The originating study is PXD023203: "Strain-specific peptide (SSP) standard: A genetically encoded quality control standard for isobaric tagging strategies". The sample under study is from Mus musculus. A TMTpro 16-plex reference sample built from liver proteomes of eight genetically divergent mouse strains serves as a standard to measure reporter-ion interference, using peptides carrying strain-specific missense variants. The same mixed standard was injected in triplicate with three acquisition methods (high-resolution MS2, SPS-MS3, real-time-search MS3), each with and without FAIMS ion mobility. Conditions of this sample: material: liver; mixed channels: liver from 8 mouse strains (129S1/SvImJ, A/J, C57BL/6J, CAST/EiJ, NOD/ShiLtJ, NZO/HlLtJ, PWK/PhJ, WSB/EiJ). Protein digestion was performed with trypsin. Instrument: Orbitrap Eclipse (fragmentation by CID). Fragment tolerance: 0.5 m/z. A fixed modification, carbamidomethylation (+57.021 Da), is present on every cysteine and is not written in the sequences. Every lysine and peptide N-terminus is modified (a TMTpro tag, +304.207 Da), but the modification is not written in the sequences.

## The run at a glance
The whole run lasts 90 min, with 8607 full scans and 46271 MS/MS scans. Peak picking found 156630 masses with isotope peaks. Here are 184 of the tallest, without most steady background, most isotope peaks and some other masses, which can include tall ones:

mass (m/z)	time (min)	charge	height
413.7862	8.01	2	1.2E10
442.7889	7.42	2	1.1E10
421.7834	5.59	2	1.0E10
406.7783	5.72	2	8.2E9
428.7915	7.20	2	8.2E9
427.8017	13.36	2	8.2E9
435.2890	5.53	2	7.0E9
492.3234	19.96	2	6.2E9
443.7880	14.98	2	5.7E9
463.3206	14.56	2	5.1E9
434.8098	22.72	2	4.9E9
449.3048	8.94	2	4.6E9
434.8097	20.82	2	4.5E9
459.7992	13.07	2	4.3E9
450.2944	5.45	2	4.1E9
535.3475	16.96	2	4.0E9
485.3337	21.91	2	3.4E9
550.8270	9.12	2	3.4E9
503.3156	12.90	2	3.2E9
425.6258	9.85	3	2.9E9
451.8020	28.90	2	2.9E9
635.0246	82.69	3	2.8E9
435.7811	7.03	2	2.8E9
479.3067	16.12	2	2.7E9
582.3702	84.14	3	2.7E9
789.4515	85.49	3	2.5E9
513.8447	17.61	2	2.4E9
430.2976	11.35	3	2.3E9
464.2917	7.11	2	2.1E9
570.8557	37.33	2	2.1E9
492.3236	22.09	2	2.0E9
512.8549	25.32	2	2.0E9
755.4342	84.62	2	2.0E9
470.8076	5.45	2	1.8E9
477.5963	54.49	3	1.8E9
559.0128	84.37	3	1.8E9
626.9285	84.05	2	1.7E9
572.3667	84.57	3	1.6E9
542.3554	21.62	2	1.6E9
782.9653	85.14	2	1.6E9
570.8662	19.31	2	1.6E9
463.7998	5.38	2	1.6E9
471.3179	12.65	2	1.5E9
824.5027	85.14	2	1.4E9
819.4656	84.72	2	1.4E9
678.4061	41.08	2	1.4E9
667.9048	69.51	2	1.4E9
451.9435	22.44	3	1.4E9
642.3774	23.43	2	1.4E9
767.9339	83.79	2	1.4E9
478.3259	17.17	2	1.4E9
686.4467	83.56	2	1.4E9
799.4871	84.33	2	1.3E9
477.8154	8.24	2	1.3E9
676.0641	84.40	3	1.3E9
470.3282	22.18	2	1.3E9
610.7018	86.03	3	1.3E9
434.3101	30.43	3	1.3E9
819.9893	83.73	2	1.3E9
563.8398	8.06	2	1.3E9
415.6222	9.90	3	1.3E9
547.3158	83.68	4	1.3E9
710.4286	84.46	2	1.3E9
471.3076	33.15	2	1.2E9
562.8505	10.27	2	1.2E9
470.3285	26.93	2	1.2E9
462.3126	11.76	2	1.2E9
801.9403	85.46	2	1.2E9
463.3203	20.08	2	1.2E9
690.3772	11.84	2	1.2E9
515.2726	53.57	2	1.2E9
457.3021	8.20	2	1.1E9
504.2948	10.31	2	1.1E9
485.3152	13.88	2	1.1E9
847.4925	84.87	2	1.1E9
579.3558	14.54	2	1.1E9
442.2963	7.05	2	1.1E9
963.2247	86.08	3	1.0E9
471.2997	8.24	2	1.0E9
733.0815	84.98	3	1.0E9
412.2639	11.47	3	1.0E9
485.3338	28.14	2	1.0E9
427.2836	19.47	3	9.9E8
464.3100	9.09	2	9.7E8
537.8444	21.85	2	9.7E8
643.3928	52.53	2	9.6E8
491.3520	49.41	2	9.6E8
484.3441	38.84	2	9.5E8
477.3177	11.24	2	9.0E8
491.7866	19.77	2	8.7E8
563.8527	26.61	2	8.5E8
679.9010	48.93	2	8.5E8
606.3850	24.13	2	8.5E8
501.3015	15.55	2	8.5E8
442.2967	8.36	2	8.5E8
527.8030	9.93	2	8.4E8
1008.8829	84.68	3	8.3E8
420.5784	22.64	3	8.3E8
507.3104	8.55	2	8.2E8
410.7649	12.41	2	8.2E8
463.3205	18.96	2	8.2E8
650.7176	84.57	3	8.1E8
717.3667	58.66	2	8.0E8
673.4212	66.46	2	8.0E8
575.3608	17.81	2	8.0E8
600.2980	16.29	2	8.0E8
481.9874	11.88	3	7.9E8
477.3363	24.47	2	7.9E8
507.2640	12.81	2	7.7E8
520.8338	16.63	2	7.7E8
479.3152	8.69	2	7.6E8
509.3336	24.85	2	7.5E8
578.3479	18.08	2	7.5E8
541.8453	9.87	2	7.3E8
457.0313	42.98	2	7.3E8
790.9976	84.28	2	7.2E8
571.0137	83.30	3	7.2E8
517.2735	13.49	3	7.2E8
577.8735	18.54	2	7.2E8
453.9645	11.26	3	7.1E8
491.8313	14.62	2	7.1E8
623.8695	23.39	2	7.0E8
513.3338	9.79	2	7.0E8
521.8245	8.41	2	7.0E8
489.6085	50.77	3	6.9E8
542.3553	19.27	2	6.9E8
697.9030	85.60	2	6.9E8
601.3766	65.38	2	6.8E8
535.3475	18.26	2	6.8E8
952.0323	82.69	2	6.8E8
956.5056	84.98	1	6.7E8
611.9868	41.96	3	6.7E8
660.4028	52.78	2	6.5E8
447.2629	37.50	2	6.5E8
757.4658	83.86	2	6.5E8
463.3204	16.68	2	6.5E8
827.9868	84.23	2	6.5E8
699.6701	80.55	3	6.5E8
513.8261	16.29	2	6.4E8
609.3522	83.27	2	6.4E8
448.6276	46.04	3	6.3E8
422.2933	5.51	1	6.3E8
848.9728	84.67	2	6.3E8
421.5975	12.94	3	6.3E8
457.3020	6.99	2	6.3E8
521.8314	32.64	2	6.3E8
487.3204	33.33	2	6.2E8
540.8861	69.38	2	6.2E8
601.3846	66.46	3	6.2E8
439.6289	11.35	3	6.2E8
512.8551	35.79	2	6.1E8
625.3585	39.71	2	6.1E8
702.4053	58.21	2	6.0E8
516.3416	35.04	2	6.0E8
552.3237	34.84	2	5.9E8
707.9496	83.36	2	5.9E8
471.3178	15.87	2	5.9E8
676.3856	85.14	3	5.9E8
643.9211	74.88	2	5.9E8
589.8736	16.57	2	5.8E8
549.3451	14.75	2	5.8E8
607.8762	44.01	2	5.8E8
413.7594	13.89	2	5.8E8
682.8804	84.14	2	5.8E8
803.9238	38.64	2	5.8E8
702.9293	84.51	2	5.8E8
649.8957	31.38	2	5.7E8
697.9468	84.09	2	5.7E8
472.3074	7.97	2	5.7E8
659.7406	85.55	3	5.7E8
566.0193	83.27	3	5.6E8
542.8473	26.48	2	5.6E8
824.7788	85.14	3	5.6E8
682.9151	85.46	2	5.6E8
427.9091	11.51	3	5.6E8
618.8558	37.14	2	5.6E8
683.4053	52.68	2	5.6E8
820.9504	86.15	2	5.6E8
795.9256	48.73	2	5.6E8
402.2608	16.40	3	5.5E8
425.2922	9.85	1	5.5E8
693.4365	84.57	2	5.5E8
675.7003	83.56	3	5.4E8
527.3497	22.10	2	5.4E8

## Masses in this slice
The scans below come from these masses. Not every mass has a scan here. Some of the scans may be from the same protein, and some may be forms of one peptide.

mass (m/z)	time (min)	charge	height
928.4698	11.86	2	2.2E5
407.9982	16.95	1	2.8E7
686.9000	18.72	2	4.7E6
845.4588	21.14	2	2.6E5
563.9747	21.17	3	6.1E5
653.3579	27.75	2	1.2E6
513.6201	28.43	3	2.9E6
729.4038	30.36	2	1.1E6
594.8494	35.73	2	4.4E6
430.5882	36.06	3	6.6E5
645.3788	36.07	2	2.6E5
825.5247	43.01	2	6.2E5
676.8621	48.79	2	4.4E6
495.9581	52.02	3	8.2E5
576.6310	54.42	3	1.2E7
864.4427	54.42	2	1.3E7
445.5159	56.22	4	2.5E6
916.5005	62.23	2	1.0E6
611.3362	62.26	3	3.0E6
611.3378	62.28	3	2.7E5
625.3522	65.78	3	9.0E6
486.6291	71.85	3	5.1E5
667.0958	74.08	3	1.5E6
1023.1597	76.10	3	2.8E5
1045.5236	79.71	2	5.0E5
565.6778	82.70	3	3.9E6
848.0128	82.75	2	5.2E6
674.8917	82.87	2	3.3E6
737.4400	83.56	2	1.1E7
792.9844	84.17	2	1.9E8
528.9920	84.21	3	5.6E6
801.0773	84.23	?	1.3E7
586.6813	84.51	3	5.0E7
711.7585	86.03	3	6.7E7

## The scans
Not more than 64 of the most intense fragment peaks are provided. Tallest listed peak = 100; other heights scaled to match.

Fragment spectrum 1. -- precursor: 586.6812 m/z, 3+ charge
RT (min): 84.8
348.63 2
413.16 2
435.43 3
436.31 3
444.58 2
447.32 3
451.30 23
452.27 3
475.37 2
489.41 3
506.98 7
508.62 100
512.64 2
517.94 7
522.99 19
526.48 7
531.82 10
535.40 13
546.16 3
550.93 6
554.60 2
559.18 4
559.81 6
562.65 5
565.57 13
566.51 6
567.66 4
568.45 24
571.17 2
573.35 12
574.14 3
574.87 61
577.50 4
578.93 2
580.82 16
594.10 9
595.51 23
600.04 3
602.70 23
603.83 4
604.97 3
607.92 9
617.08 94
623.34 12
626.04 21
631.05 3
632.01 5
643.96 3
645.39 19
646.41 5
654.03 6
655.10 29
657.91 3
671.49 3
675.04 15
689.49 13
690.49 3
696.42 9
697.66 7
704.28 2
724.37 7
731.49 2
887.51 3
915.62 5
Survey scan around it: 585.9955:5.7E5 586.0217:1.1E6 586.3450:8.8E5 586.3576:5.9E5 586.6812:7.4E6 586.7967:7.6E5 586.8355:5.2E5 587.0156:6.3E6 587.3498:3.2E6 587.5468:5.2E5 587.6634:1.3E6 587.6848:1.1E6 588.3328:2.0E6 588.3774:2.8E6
Fragment assignments: y1 +K (451.30), y3 +S(+27.99)G (623.34), y4 +T (724.37), y7^2 +PTF (535.40), y8^2 +S (578.93), b2 +AL (489.41), b4 +LS (689.49), b6 +PT (887.51), b8^2 +FT (568.45), b9^2 +S(+27.99) (626.04), b4-18 (671.49), b9-18^2 (617.08), b10-18^2 (645.39), precursor-18^3 (580.82), y1 M+1 (452.27), b4 M+1 (690.49)
Call: ALLSPTFTS(+27.99)GK
How sure: 0.45
Competing matches: ALLSPT(+27.99)FTSGK [0.25]; ALLSPTFT(+27.99)SGK [0.15]
The peaks do not settle the modification site.

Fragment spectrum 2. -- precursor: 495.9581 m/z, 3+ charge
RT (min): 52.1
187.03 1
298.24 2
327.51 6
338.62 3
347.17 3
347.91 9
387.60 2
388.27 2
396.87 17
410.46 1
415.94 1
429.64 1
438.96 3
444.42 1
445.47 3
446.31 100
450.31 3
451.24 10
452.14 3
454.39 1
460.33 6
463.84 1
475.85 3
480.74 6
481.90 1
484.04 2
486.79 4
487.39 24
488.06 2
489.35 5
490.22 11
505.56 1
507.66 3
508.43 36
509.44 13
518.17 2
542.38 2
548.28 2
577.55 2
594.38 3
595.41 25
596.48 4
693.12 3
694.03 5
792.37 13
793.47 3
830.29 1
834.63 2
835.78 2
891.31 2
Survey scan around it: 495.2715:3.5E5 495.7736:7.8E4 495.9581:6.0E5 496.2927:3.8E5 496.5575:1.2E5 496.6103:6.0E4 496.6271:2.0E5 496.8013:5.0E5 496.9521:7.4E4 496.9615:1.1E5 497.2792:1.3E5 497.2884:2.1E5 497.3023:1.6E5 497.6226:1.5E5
Fragment assignments: y1 +K (451.24), y2 +G (508.43), y3 +S (595.41), y4^2 +V (347.91), b2 +CE (594.38), b3 +V (693.12), b4 +V (792.37), b4^2 (396.87), b5^2 +V (446.31), b6-18^2 (480.74), y1 M+1 (452.14), y2 M+1 (509.44), y3 M+1 (596.48)
Call: CEVVVSGK
How sure: 0.99
Competing matches: none

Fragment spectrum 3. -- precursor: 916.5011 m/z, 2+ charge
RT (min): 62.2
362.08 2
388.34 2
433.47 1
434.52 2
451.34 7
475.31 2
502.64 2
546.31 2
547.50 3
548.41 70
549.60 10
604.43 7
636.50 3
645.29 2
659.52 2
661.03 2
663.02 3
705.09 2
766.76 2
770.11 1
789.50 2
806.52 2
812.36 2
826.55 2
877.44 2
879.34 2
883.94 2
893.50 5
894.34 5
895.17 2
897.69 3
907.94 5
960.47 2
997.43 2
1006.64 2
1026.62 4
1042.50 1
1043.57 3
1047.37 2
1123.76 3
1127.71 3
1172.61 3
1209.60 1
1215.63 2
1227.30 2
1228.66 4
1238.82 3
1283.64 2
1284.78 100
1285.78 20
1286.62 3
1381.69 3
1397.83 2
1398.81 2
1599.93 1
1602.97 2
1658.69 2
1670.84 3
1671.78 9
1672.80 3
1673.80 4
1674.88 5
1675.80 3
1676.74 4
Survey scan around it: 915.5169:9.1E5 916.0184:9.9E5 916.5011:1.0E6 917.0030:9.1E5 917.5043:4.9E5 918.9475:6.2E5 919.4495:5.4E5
Fragment assignments: y1 +K (451.34), y2 +P (548.41), y4 +YD (826.55), y6 +AT(+27.99) (1026.62), y7 +T (1127.71), y8 +T (1228.66), b2 +GL (475.31), b3 +E (604.43), b5 +TT (806.52), b6 +A (877.44), b7 +T(+27.99) (1006.64), b9 +YD (1284.78), b10 +P (1381.69), y2 M+1 (549.60), b9 M+1 (1285.78)
Call: GLETTAT(+27.99)YDPK
How sure: 0.90
Competing matches: none

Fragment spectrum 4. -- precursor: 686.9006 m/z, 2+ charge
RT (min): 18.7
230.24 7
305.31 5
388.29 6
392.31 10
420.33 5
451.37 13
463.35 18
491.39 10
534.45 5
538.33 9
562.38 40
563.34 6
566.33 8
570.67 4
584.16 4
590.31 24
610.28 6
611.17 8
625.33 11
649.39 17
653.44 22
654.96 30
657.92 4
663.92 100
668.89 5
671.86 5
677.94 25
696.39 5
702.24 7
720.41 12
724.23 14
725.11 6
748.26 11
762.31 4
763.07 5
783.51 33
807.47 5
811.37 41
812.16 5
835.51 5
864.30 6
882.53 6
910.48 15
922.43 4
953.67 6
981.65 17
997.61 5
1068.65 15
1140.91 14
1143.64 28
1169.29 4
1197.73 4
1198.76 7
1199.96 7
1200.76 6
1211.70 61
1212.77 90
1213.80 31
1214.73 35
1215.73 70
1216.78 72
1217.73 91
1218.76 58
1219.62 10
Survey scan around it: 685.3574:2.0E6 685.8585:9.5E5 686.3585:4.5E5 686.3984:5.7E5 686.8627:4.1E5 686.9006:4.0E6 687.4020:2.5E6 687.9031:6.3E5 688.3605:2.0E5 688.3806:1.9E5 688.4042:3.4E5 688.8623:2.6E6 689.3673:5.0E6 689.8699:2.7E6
Fragment assignments: y1 +K (451.37), y2 +S(+27.99) (566.33), y3 +S (653.44), y5 +SA (811.37), y6 +V (910.48), y7 +A (981.65), y7^2 (491.39), b1 +S (392.31), b2 +A (463.35), b3 +V (562.38), b4 +S (649.39), b5 +A (720.41), b6 +S (807.47), b7 +S(+27.99) (922.43), a3 (534.45), precursor-18^2 (677.94), b3 M+1 (563.34)
Call: SAVSASS(+27.99)K
How sure: 0.45
Competing matches: SAVSAS(+27.99)SK [0.40]
The peaks do not settle the modification site.

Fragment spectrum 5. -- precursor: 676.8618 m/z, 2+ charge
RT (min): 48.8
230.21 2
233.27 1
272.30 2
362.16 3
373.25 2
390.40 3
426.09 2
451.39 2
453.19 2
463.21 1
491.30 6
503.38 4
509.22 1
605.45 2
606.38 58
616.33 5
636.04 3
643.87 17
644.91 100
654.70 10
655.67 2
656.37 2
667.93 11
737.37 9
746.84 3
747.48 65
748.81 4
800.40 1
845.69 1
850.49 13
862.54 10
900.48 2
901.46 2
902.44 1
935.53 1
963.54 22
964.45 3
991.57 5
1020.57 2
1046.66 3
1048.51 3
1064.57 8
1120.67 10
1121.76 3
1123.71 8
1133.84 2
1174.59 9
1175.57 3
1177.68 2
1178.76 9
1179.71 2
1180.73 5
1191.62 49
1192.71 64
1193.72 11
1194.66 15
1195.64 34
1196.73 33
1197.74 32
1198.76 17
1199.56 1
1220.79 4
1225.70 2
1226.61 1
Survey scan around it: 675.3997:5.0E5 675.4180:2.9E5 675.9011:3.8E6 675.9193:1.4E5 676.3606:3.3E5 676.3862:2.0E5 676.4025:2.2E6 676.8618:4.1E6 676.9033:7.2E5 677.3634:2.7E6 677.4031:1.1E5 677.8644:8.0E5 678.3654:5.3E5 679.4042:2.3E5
Fragment assignments: y4 (390.40), y5 +I (503.38), y6 +L (616.33), y7 +M (747.48), y8 +D (862.54), y9 +E (991.57), b1 +G (362.16), b2 +E (491.30), b3 +D (606.38), b4 +M (737.37), b5 +L (850.49), b6 +I (963.54), b7 +T (1064.57), b9 +GG (1178.76), y4-17 (373.25), b7-18 (1046.66), precursor-18^2 (667.93), b6 M+1 (964.45), b9 M+1 (1179.71)
Call: GEDMLITGGR
How sure: 0.99
Competing matches: none

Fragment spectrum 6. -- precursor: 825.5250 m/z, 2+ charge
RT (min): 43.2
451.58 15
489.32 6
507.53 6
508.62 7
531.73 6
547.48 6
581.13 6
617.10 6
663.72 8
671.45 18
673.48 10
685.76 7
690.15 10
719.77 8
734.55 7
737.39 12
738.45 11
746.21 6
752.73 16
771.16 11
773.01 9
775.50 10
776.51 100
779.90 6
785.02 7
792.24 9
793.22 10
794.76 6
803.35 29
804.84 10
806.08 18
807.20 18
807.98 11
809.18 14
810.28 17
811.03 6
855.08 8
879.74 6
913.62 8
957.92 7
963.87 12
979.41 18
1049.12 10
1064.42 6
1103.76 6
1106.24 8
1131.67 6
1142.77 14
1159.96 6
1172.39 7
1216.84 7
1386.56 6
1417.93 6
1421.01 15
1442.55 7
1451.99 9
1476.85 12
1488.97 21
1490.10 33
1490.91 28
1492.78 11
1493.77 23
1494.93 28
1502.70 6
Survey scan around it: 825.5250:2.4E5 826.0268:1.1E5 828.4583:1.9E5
Fragment assignments: nothing assigned
Call: no peptide assigned

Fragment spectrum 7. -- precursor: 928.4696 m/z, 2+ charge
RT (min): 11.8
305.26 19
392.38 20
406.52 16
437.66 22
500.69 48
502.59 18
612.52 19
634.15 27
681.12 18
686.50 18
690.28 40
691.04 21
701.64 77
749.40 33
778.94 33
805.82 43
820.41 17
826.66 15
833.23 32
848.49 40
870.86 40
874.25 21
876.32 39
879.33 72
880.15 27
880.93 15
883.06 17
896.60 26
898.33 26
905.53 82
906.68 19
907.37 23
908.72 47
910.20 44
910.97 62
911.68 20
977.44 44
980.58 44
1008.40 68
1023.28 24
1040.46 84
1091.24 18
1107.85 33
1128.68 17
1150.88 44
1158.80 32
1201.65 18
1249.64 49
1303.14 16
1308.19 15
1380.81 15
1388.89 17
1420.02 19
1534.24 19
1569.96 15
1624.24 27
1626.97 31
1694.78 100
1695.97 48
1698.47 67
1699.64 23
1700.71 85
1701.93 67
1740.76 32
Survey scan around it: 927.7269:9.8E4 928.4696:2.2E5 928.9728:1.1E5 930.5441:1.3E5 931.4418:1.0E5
Fragment assignments: y9 (879.33), y10 +T(+27.99) (1008.40), y13 +AAV (1249.64), b5 (749.40), b6 +V (848.49), b7 +T(+27.99) (977.44), a6 (820.41), y9 M+1 (880.15)
Call: SQSAAVT(+27.99)PSSSTSSAR
How sure: 0.35
Competing matches: none

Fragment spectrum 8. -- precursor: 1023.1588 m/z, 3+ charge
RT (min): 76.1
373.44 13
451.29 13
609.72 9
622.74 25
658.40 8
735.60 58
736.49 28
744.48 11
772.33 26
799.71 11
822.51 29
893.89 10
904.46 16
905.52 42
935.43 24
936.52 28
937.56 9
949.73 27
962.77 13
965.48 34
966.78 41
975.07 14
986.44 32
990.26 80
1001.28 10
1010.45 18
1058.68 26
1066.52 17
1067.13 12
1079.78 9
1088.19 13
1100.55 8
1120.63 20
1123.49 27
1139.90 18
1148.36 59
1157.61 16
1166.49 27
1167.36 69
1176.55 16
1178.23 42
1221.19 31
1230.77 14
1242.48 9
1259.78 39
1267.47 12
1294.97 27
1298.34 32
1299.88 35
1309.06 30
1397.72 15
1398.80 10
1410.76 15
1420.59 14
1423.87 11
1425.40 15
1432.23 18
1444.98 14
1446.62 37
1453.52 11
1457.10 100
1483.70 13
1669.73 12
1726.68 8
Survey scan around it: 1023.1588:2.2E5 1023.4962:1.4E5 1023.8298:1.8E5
Fragment assignments: y1 +K (451.29), y3 +GT (609.72), y5 +YY (935.43), y8 +GAL (1176.55), y10 +CS (1423.87), y13^2 +HSC (904.46), y17^2 (1123.49), y18^2 +S (1166.49), b4 (735.60), b11 (1483.70), b17^2 (1066.52), b18^2 +Y (1148.36), b21^2 +YGT (1309.06), y18-18^2 (1157.61), b15-18^2 (965.48), b16-18^2 (1001.28), b21-18^2 (1299.88), y4 or y18-18^3 (772.33), b5 or b12^2 (822.51), b9 or y20^2 (1259.78), b4 M+1 (736.49)
Call: MLADSPPQDHSCCSGALYYGTK at M+1
How sure: 0.80
Competing matches: MLADSPPQ(+0.98)DHSCCSGALYYGTK [0.10]
Either deamidation, or the instrument picked a heavier isotope.

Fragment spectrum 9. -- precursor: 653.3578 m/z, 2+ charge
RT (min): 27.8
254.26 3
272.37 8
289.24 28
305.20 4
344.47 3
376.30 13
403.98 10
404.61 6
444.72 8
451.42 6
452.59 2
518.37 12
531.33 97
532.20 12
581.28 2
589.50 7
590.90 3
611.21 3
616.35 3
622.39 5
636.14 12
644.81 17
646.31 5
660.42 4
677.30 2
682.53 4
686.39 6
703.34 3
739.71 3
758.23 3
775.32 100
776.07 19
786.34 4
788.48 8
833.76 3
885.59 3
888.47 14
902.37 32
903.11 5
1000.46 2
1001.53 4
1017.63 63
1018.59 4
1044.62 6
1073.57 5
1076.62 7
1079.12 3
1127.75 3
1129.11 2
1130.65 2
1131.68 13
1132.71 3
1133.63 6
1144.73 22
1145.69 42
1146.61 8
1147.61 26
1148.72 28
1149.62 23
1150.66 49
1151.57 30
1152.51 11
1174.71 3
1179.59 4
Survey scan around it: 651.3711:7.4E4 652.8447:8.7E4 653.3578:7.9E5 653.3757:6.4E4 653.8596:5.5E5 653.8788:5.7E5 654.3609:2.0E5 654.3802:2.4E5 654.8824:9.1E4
Fragment assignments: y2 +NR (289.24), y4 +IE (531.33), y5 +D (646.31), y7 +AA (788.48), y8 +N (902.37), b2 +VN (518.37), b3 +A (589.50), b4 +A (660.42), b5 +D (775.32), b6 +I (888.47), b7 +E (1017.63), b8 +N (1131.68), a1 (376.30), y4 M+1 (532.20), b7 M+1 (1018.59), b8 M+1 (1132.71)
Call: VNAADIENR
How sure: 0.99
Competing matches: none

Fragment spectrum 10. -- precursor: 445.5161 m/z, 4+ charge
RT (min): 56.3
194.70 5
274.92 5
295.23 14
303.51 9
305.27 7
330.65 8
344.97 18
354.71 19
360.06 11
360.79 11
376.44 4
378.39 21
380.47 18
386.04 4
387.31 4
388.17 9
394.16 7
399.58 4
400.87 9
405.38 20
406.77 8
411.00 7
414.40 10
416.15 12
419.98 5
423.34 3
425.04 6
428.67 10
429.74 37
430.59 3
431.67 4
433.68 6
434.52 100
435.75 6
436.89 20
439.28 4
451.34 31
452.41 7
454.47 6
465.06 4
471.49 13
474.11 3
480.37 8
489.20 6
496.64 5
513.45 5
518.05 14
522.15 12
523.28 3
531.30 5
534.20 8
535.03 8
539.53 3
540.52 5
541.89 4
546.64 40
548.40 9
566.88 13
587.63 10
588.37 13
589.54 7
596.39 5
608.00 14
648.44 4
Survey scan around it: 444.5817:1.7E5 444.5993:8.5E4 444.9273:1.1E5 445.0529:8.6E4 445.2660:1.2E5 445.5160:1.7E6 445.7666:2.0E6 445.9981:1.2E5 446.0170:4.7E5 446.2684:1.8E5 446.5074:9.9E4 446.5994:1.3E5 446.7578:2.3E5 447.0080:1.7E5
Fragment assignments: y1 +K (451.34), y8^2 (546.64), b2^2 +HF (295.23), b3^2 +V (344.97), b4^2 +A (380.47), b5^2 +L (436.89), b6-18^2 (471.49), y1 M+1 (452.41)
Call: HFVALSTNT(-18.01)AK
How sure: 0.80
Competing matches: HFVALST(-18.01)NTAK [0.05]
The peaks do not settle the modification site.

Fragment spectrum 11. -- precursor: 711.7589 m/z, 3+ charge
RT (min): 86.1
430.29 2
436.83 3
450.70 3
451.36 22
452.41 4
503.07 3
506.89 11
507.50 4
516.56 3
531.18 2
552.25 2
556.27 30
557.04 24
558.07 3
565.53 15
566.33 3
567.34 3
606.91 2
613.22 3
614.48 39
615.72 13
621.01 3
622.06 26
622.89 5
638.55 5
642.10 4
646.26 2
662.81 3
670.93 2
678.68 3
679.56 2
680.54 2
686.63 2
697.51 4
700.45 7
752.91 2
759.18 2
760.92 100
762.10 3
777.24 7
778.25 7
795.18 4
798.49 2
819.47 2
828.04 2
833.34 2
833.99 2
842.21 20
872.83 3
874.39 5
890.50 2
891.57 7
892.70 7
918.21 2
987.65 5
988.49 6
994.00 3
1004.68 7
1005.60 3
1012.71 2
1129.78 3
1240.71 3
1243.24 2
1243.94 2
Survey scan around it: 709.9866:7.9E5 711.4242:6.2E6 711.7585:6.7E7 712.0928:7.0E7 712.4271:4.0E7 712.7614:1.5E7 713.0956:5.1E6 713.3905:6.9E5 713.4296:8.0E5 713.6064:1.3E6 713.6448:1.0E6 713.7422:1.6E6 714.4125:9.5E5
Fragment assignments: y1 +K (451.36), y2 +Y (614.48), y4 +NY (891.57), y5 +L (1004.68), b8 (1129.78), b8^2 (565.53), b9^2 +L (622.06), b11^2 +NY (760.92), b12^2 +Y (842.21), y5-17 (987.65), b7-18 (1012.71), b7-18^2 (506.89), b8-18^2 (556.27), y1 M+1 (452.41), y5 M+1 (1005.60)
Call: PLPFLGTVLNYYK
How sure: 0.99
Competing matches: none

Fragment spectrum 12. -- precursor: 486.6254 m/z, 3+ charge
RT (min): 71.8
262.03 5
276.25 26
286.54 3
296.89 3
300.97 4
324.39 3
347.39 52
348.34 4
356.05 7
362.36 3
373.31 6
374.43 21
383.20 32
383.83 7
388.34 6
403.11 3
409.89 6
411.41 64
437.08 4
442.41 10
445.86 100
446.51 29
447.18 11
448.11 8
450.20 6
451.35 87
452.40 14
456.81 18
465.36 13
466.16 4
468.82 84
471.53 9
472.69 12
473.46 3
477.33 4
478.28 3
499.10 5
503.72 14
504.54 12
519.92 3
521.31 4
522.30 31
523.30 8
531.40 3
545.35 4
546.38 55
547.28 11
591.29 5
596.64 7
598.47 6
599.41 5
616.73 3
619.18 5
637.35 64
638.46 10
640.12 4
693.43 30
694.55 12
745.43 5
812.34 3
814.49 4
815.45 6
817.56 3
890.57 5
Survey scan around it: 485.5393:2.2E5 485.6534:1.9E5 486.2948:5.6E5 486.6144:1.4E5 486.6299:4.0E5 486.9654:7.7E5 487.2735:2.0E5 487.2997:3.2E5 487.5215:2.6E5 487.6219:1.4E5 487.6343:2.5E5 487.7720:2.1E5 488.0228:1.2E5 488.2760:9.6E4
Fragment assignments: y1 +K (451.35), y2 +A (522.30), y3 +S(+27.99) (637.35), y4^2 +Q (383.20), y5^2 +F (456.81), b3 +AGI (546.38), b4 +F (693.43), b4^2 (347.39), b5^2 +Q (411.41), b6^2 +S(+27.99) (468.82), y4-18^2 (374.43), y1 M+1 (452.40), y2 M+1 (523.30), b3 M+1 (547.28), y3 M+1 (638.46), b4 M+1 (694.55)
Call: AGIFQS(+27.99)AK
How sure: 0.90
Competing matches: none

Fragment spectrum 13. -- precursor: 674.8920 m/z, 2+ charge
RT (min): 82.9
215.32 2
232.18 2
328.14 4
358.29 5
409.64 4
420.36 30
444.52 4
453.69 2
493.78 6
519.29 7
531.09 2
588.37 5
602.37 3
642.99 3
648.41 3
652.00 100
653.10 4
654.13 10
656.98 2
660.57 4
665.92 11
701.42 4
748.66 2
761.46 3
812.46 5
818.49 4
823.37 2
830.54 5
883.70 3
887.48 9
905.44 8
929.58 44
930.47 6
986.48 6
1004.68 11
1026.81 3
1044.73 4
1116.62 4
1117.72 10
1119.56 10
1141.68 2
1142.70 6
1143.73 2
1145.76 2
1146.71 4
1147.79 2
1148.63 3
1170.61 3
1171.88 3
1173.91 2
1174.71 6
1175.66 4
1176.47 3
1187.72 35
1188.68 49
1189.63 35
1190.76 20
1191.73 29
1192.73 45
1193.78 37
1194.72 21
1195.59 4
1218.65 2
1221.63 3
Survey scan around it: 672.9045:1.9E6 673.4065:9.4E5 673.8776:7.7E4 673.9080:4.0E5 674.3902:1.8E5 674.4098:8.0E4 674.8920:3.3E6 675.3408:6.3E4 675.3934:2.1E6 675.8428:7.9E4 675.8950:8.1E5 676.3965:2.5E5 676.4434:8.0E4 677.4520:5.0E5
Fragment assignments: y2 +GR (232.18), y4 +VL (444.52), y6 +GS (588.37), y7 +L (701.42), y8 +T(+27.99) (830.54), y9 +V (929.58), b1 +D (420.36), b2 +V (519.29), b3 +T(+27.99) (648.41), b4 +L (761.46), b5 +G (818.49), b6 +S (905.44), b7 +V (1004.68), b8 +L (1117.72), b9 +G (1174.71), y2-17 (215.32), y3-17 (328.14), y8-18 (812.46), b6-18 (887.48), b7-18 (986.48), a9 (1146.71), precursor-18^2 (665.92), y9 M+1 (930.47), b9 M+1 (1175.66)
Call: DVT(+27.99)LGSVLGR
How sure: 0.90
Competing matches: none

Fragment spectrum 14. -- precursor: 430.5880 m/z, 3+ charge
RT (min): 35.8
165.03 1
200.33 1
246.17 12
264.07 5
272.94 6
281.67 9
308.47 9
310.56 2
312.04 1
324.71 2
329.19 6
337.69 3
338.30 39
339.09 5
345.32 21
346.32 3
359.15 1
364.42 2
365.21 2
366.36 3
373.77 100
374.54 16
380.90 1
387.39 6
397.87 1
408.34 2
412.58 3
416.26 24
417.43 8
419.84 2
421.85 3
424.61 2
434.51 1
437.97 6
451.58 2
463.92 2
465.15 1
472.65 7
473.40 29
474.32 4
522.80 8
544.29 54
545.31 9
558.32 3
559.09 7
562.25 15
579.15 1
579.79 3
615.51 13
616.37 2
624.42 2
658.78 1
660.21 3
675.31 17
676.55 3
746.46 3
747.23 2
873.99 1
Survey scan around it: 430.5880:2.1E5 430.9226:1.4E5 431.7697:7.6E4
Fragment assignments: y2 +AR (246.17), y3 +V (345.32), y4 +A (416.26), y5 +Q (544.29), y5^2 (272.94), y6 +A (615.51), y6^2 (308.47), b2 +EQ (562.25), b2^2 (281.67), b3 +L (675.31), b3^2 (338.30), b4 +A (746.46), b4^2 (373.77), b5^2 +Q (437.97), b6^2 +A (473.40), b7^2 +V (522.80), b8^2 +A (558.32), y4 M+1 (417.43), y6 M+1 (616.37)
Call: EQLAQAVAR
How sure: 0.99
Competing matches: none

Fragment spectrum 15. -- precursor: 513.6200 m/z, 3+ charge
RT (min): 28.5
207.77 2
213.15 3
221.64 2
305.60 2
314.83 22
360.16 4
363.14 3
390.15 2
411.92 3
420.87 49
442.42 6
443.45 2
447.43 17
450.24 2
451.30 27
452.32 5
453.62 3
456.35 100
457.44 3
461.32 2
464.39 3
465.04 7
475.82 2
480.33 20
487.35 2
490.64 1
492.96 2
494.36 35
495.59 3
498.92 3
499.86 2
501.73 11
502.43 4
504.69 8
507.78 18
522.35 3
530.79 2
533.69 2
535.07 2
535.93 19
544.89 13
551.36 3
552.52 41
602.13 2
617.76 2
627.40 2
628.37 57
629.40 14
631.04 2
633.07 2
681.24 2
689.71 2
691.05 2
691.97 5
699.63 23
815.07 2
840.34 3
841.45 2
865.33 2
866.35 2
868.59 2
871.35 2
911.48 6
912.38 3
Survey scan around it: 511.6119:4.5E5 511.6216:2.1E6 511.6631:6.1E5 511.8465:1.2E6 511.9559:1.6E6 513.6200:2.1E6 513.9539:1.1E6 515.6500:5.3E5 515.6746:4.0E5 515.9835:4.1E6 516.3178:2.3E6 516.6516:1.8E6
Fragment assignments: y1 +K (451.30), y2 +T (552.52), y3 +F (699.63), y5 +PD (911.48), y5^2 (456.35), b1 +H (442.42), b3 +AD (628.37), b3^2 (314.83), b5^2 +PD (420.87), b6^2 +F (494.36), b7^2 +T (544.89), y5-18^2 (447.43), b7-18^2 (535.93), precursor-18^3 (507.78), b1 M+1 (443.45), y1 M+1 (452.32), b3 M+1 (629.40), y5 M+1 (912.38)
Call: HADPDFTK
How sure: 0.99
Competing matches: none

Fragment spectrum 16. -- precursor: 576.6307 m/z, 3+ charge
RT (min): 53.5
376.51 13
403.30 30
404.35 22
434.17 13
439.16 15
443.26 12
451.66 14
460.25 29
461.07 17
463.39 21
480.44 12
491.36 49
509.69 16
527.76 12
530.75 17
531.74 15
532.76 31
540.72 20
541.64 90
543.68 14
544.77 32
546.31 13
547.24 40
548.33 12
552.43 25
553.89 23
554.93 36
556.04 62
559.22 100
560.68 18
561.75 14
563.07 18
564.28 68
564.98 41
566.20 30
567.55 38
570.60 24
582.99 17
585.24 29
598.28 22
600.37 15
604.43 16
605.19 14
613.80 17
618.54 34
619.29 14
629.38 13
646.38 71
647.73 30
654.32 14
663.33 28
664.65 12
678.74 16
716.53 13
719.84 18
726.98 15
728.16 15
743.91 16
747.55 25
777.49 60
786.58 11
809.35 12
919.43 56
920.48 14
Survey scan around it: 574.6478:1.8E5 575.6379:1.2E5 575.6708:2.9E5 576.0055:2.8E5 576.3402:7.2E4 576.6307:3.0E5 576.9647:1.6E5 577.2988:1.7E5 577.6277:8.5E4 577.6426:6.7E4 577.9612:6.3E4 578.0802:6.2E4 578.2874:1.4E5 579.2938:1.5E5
Fragment assignments: y3 +EVR (403.30), y5 +GV (559.22), y6 +S (646.38), y7 +Y (809.35), y9^2 +DG (491.36), y10^2 +E (556.04), y12^2 +LA (647.73), b2 +EL (547.24), b3 +A (618.54), b4 +E (747.55), b6 +DG (919.43), b6^2 (460.25), b7^2 +Y (541.64), b9^2 +SG (613.80), b10^2 +V (663.33), b12^2 +EV (777.49), b3-18 (600.37), b7-18^2 (532.76), b1 or y8^2 (434.17), b2 M+1 (548.33), b6 M+1 (920.48)
Call: ELAEDGYSGVEVR
How sure: 0.99
Competing matches: none

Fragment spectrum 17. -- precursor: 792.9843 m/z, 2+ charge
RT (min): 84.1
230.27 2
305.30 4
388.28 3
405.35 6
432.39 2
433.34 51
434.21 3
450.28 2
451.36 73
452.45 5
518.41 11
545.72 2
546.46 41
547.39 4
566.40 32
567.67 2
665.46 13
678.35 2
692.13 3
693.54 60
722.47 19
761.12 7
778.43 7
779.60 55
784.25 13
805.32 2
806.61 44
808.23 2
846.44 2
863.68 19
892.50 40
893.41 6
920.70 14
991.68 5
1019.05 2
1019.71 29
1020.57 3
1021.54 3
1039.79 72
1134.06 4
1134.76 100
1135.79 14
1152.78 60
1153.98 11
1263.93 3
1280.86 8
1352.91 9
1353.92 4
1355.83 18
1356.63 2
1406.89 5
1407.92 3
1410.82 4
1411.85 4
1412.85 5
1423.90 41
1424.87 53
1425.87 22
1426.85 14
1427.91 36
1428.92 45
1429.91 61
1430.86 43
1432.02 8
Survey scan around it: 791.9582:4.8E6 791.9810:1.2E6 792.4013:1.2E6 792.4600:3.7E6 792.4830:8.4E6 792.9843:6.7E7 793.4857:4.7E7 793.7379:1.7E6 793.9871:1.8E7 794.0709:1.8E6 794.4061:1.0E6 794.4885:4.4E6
Fragment assignments: y1 +K (451.36), y2 +D (566.40), y3 +V (665.46), y4 +G (722.47), y5 +G (779.60), y6 +L (892.50), y7 +F (1039.79), y8 +I (1152.78), b1 +Q (433.34), b2 +I (546.46), b3 +F (693.54), b4 +L (806.61), b5 +G (863.68), b6 +G (920.70), b7 +V (1019.71), b8 +D (1134.76), a1 (405.35), a2 (518.41), a7 (991.68), precursor-18^2 (784.25), b1 M+1 (434.21), y1 M+1 (452.45), b2 M+1 (547.39), y6 M+1 (893.41), b7 M+1 (1020.57)
Call: QIFLGGVDK
How sure: 0.99
Competing matches: none

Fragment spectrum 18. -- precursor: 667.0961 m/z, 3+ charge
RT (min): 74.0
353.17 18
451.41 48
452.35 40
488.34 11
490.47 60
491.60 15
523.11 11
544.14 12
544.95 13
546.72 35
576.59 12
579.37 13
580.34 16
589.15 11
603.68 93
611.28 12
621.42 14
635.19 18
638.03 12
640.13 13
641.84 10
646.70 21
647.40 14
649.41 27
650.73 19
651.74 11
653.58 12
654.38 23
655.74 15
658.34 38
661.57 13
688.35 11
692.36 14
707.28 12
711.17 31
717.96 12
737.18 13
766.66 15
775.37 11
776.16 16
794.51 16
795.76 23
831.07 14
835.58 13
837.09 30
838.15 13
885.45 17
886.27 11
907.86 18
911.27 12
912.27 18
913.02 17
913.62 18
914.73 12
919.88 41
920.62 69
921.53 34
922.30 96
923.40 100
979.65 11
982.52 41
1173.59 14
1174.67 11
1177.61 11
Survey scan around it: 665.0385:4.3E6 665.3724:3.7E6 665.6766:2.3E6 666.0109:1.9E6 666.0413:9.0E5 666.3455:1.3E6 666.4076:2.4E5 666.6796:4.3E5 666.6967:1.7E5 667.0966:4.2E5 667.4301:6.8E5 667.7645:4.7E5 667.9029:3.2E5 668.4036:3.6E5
Fragment assignments: y1 +K (451.41), y2 +Q (579.37), y4 +QS (794.51), b3 +KLE (979.65), b3^2 (490.47), b4^2 +I (546.72), b5^2 +I (603.68), b7^2 +QS (711.17), b8^2 +Q (775.37), y3-17 (649.41)
Call: KLEIIQSQK
How sure: 0.95
Competing matches: none

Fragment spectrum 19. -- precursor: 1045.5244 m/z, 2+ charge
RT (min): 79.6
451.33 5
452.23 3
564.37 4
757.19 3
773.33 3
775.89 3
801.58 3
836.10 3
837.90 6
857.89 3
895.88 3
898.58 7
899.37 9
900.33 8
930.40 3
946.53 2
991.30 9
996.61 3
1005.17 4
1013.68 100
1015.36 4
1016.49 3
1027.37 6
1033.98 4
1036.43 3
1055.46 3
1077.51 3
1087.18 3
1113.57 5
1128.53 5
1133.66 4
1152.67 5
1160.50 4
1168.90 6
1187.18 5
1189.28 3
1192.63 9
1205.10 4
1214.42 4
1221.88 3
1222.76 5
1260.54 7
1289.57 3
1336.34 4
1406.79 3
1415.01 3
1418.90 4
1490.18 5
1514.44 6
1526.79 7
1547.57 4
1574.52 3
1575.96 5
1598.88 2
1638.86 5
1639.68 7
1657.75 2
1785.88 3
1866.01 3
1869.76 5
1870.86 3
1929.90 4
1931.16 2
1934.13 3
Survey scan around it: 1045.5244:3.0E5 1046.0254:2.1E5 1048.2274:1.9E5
Fragment assignments: y1 +K (451.33), y2 +L (564.37), y5 +NGY (898.58), y6 +D (1013.68), y9 +EEM(+15.99) (1418.90), y11 +GY (1638.86), b4 (801.58), b5 +E (930.40), b6 +M(+15.99) (1077.51), b7 +D (1192.63), b10 +NGY (1526.79), b11 +L (1639.68), y6-17 (996.61)
Call: FGYEEM(+15.99)DNGYLK
How sure: 0.99
Competing matches: none

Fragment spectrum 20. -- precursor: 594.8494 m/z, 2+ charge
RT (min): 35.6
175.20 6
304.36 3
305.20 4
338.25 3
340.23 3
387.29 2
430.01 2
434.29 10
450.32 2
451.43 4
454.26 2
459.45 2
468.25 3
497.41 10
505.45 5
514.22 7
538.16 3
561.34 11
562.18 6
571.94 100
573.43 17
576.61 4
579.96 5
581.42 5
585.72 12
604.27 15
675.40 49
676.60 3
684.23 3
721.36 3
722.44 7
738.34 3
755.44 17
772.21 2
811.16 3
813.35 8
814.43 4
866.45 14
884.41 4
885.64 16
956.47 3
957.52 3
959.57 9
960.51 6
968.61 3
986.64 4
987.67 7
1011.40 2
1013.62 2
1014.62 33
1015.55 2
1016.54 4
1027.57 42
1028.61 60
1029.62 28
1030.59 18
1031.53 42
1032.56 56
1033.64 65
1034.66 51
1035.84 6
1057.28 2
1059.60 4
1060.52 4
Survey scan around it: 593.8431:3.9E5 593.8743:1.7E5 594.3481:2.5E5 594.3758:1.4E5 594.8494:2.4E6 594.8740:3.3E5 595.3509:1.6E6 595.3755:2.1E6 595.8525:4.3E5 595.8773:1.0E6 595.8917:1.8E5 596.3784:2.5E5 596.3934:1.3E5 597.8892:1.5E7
Fragment assignments: y1 +R (175.20), y2 +E (304.36), y4 +PI (514.22), y7 +AVA (755.44), b1 +T(+27.99) (434.29), b2 +A (505.45), b3 +V (604.27), b4 +A (675.40), b6 +PI (885.64), b7 +E (1014.62), y4-17 (497.41), y7-17 (738.34), a7 (986.64), precursor-18^2 (585.72), b7 M+1 (1015.55)
Call: T(+27.99)AVAPIER
How sure: 0.90
Competing matches: none

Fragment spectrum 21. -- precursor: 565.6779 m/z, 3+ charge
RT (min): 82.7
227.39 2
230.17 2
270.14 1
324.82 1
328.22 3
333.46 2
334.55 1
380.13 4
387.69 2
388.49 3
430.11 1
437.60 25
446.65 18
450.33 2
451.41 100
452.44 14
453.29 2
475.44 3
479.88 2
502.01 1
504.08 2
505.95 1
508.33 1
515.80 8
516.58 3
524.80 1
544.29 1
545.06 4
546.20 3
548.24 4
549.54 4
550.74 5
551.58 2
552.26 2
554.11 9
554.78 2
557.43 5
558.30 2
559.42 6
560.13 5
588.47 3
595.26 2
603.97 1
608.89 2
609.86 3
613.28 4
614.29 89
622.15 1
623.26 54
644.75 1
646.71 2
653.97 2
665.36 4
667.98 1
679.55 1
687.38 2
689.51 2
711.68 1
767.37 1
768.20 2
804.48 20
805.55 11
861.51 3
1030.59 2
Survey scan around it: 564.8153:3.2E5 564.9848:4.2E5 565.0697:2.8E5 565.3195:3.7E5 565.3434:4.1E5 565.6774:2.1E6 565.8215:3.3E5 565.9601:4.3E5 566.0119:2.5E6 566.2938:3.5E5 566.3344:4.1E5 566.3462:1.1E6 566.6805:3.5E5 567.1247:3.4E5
Fragment assignments: y3 +TIK (665.36), y5^2 +PE (446.65), y6^2 +D (504.08), y7^2 +T (554.11), b3 +LAV (588.47), b4 +T (689.51), b5 +D (804.48), b7^2 +PE (515.80), b9^2 +TI (623.26), y5-18^2 (437.60), b8-18^2 (557.43), b9-18^2 (614.29), y1 or b6^2 (451.41), b5 M+1 (805.55)
Call: LAVTDPETIK
How sure: 0.98
Competing matches: none

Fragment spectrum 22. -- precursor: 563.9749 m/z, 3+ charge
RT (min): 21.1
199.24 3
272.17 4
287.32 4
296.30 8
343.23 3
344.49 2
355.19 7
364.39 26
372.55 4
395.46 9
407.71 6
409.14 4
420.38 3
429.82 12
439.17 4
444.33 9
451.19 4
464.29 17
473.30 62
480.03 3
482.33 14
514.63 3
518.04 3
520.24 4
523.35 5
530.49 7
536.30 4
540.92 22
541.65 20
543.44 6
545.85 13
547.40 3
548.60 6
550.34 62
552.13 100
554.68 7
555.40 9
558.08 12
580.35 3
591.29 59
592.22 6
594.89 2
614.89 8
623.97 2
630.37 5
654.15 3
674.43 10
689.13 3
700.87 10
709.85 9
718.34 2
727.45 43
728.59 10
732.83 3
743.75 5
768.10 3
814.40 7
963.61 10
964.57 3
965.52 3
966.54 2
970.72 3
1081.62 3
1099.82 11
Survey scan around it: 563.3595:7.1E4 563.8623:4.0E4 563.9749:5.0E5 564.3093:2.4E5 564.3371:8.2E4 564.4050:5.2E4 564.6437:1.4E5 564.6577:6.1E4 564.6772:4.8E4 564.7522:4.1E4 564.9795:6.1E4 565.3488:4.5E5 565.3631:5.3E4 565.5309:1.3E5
Fragment assignments: y3 +APR (343.23), y4 +T (444.33), y5 +V (543.44), y6 +S (630.37), y7 +P (727.45), y7^2 (364.39), y8 +S (814.40), y8^2 (407.71), y9^2 +S (451.19), y11 +PT (1099.82), y11^2 (550.34), b2 +NT (520.24), b3 +A (591.29), b3^2 (296.30), b5^2 +PT (395.46), b7 +SS (963.61), b7^2 (482.33), b10^2 +PSV (623.97), b11^2 +T (674.43), b12^2 +A (709.85), b7-18^2 (473.30), b12-18^2 (700.87), y11-18^2 or y11-17^2 (541.65), precursor-18^3 (558.08), b3 M+1 (592.22), y7 M+1 (728.59), b7 M+1 (964.57)
Call: NTAPTSSPSVTAPR
How sure: 0.99
Competing matches: none

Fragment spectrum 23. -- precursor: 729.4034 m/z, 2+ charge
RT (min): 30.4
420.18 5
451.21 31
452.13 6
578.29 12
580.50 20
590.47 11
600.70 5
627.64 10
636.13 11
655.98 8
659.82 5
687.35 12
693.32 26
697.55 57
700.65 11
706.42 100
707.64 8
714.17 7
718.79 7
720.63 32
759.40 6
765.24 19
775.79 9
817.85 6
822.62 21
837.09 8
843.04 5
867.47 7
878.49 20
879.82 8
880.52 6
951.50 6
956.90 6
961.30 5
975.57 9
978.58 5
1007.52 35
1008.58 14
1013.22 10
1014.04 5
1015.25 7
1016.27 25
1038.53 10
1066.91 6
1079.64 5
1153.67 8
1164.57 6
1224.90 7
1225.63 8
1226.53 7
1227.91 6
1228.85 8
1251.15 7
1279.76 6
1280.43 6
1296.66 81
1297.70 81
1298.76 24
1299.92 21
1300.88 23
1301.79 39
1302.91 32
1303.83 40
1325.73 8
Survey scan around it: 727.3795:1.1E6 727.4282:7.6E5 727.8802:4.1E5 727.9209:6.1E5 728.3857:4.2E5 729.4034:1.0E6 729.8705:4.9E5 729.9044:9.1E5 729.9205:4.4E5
Fragment assignments: y1 +K (451.21), y2 +E (580.50), y3 +I (693.32), y4 +E (822.62), y5 +E (951.50), y6 +S (1038.53), b1 +S(+27.99) (420.18), b3 +SE (636.13), b4 +E (765.24), b5 +I (878.49), b6 +E (1007.52), precursor-18^2 (720.63), y1 M+1 (452.13), b6 M+1 (1008.58)
Call: S(+27.99)SEEIEK
How sure: 0.85
Competing matches: none

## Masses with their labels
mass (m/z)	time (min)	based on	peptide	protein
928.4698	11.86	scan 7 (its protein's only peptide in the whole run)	SQSAAVT(+27.99)PSSSTSSAR (only a guess)	Adrm1, if the peptide is right (rests on one peptide)
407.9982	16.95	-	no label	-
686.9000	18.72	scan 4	SAVSASS(+27.99)K (site uncertain)	Uqcrb
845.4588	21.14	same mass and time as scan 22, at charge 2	NTAPTSSPSVTAPR	Fetub
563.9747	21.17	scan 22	NTAPTSSPSVTAPR	Fetub
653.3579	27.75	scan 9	VNAADIENR	Ptpn6
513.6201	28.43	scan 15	HADPDFTK	Itih2
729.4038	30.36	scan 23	S(+27.99)SEEIEK	Gk (or a close relative)
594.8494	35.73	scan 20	T(+27.99)AVAPIER	Slc25a5 (or a close relative)
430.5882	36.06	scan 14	EQLAQAVAR	Hdlbp
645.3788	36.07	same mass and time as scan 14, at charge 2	EQLAQAVAR	Hdlbp
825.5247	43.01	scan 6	no label	-
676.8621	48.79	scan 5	GEDMLITGGR	Aox1
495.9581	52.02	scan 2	CEVVVSGK	Rps3
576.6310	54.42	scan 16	ELAEDGYSGVEVR	Rps3
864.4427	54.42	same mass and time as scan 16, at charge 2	ELAEDGYSGVEVR	Rps3
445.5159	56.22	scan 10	HFVALSTNT(-18.01)AK (site uncertain)	Gpi
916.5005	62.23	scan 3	GLETTAT(+27.99)YDPK	Acox1
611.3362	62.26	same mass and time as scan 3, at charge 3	GLETTAT(+27.99)YDPK	Acox1
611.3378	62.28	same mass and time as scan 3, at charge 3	GLETTAT(+27.99)YDPK	Acox1
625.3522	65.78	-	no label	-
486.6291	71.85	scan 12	AGIFQS(+27.99)AK	Cox6c
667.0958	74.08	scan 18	KLEIIQSQK	Ptpn6
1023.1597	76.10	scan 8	MLADSPPQDHSCCSGALYYGTK at M+1 (uncertain)	Itih2
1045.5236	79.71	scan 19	FGYEEM(+15.99)DNGYLK	Acox1
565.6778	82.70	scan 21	LAVTDPETIK	Cyp3a11
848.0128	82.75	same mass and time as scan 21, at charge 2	LAVTDPETIK	Cyp3a11
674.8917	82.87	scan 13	DVT(+27.99)LGSVLGR	Acox1
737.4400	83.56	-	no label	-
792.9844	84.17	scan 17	QIFLGGVDK	Slc25a5
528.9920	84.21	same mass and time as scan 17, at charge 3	QIFLGGVDK	Slc25a5
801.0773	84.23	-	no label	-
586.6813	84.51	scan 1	ALLSPTFTS(+27.99)GK (site uncertain)	Cyp3a11 (or a close relative)
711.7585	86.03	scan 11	PLPFLGTVLNYYK	Cyp3a11 (or a close relative)

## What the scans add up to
- Scans 1, 11 and 21: 3 peptides of Cytochrome P450 3A11 (Cyp3a11, Q64459). These scans cover residues 43-55, 82-91 and 131-141 of its 504 residues. 2 of the peptides could also come from a close relative.
- Scans 2 and 16: 2 peptides of Small ribosomal subunit protein uS3 (Rps3, P62908). These scans cover residues 28-40 and 134-141 of its 243 residues.
- Scans 3, 13 and 19: 3 peptides of Peroxisomal acyl-coenzyme A oxidase 1 (Acox1, Q9R0H0). These scans cover residues 149-159, 230-241 and 614-623 of its 661 residues.
- Scans 8 and 15: 2 peptides of Inter-alpha-trypsin inhibitor heavy chain H2 (Itih2, Q61703). These scans cover residues 574-581 and 639-660 of its 946 residues.
- Scans 9 and 18: 2 peptides of Tyrosine-protein phosphatase non-receptor type 6 (Ptpn6, P29351). These scans cover residues 218-226 and 522-530 of its 595 residues.
- Scans 17 and 20: 2 peptides of ADP/ATP translocase 2 (Slc25a5, P51881). These scans cover residues 24-31 and 97-105 of its 298 residues. 1 of the peptides could also come from a close relative.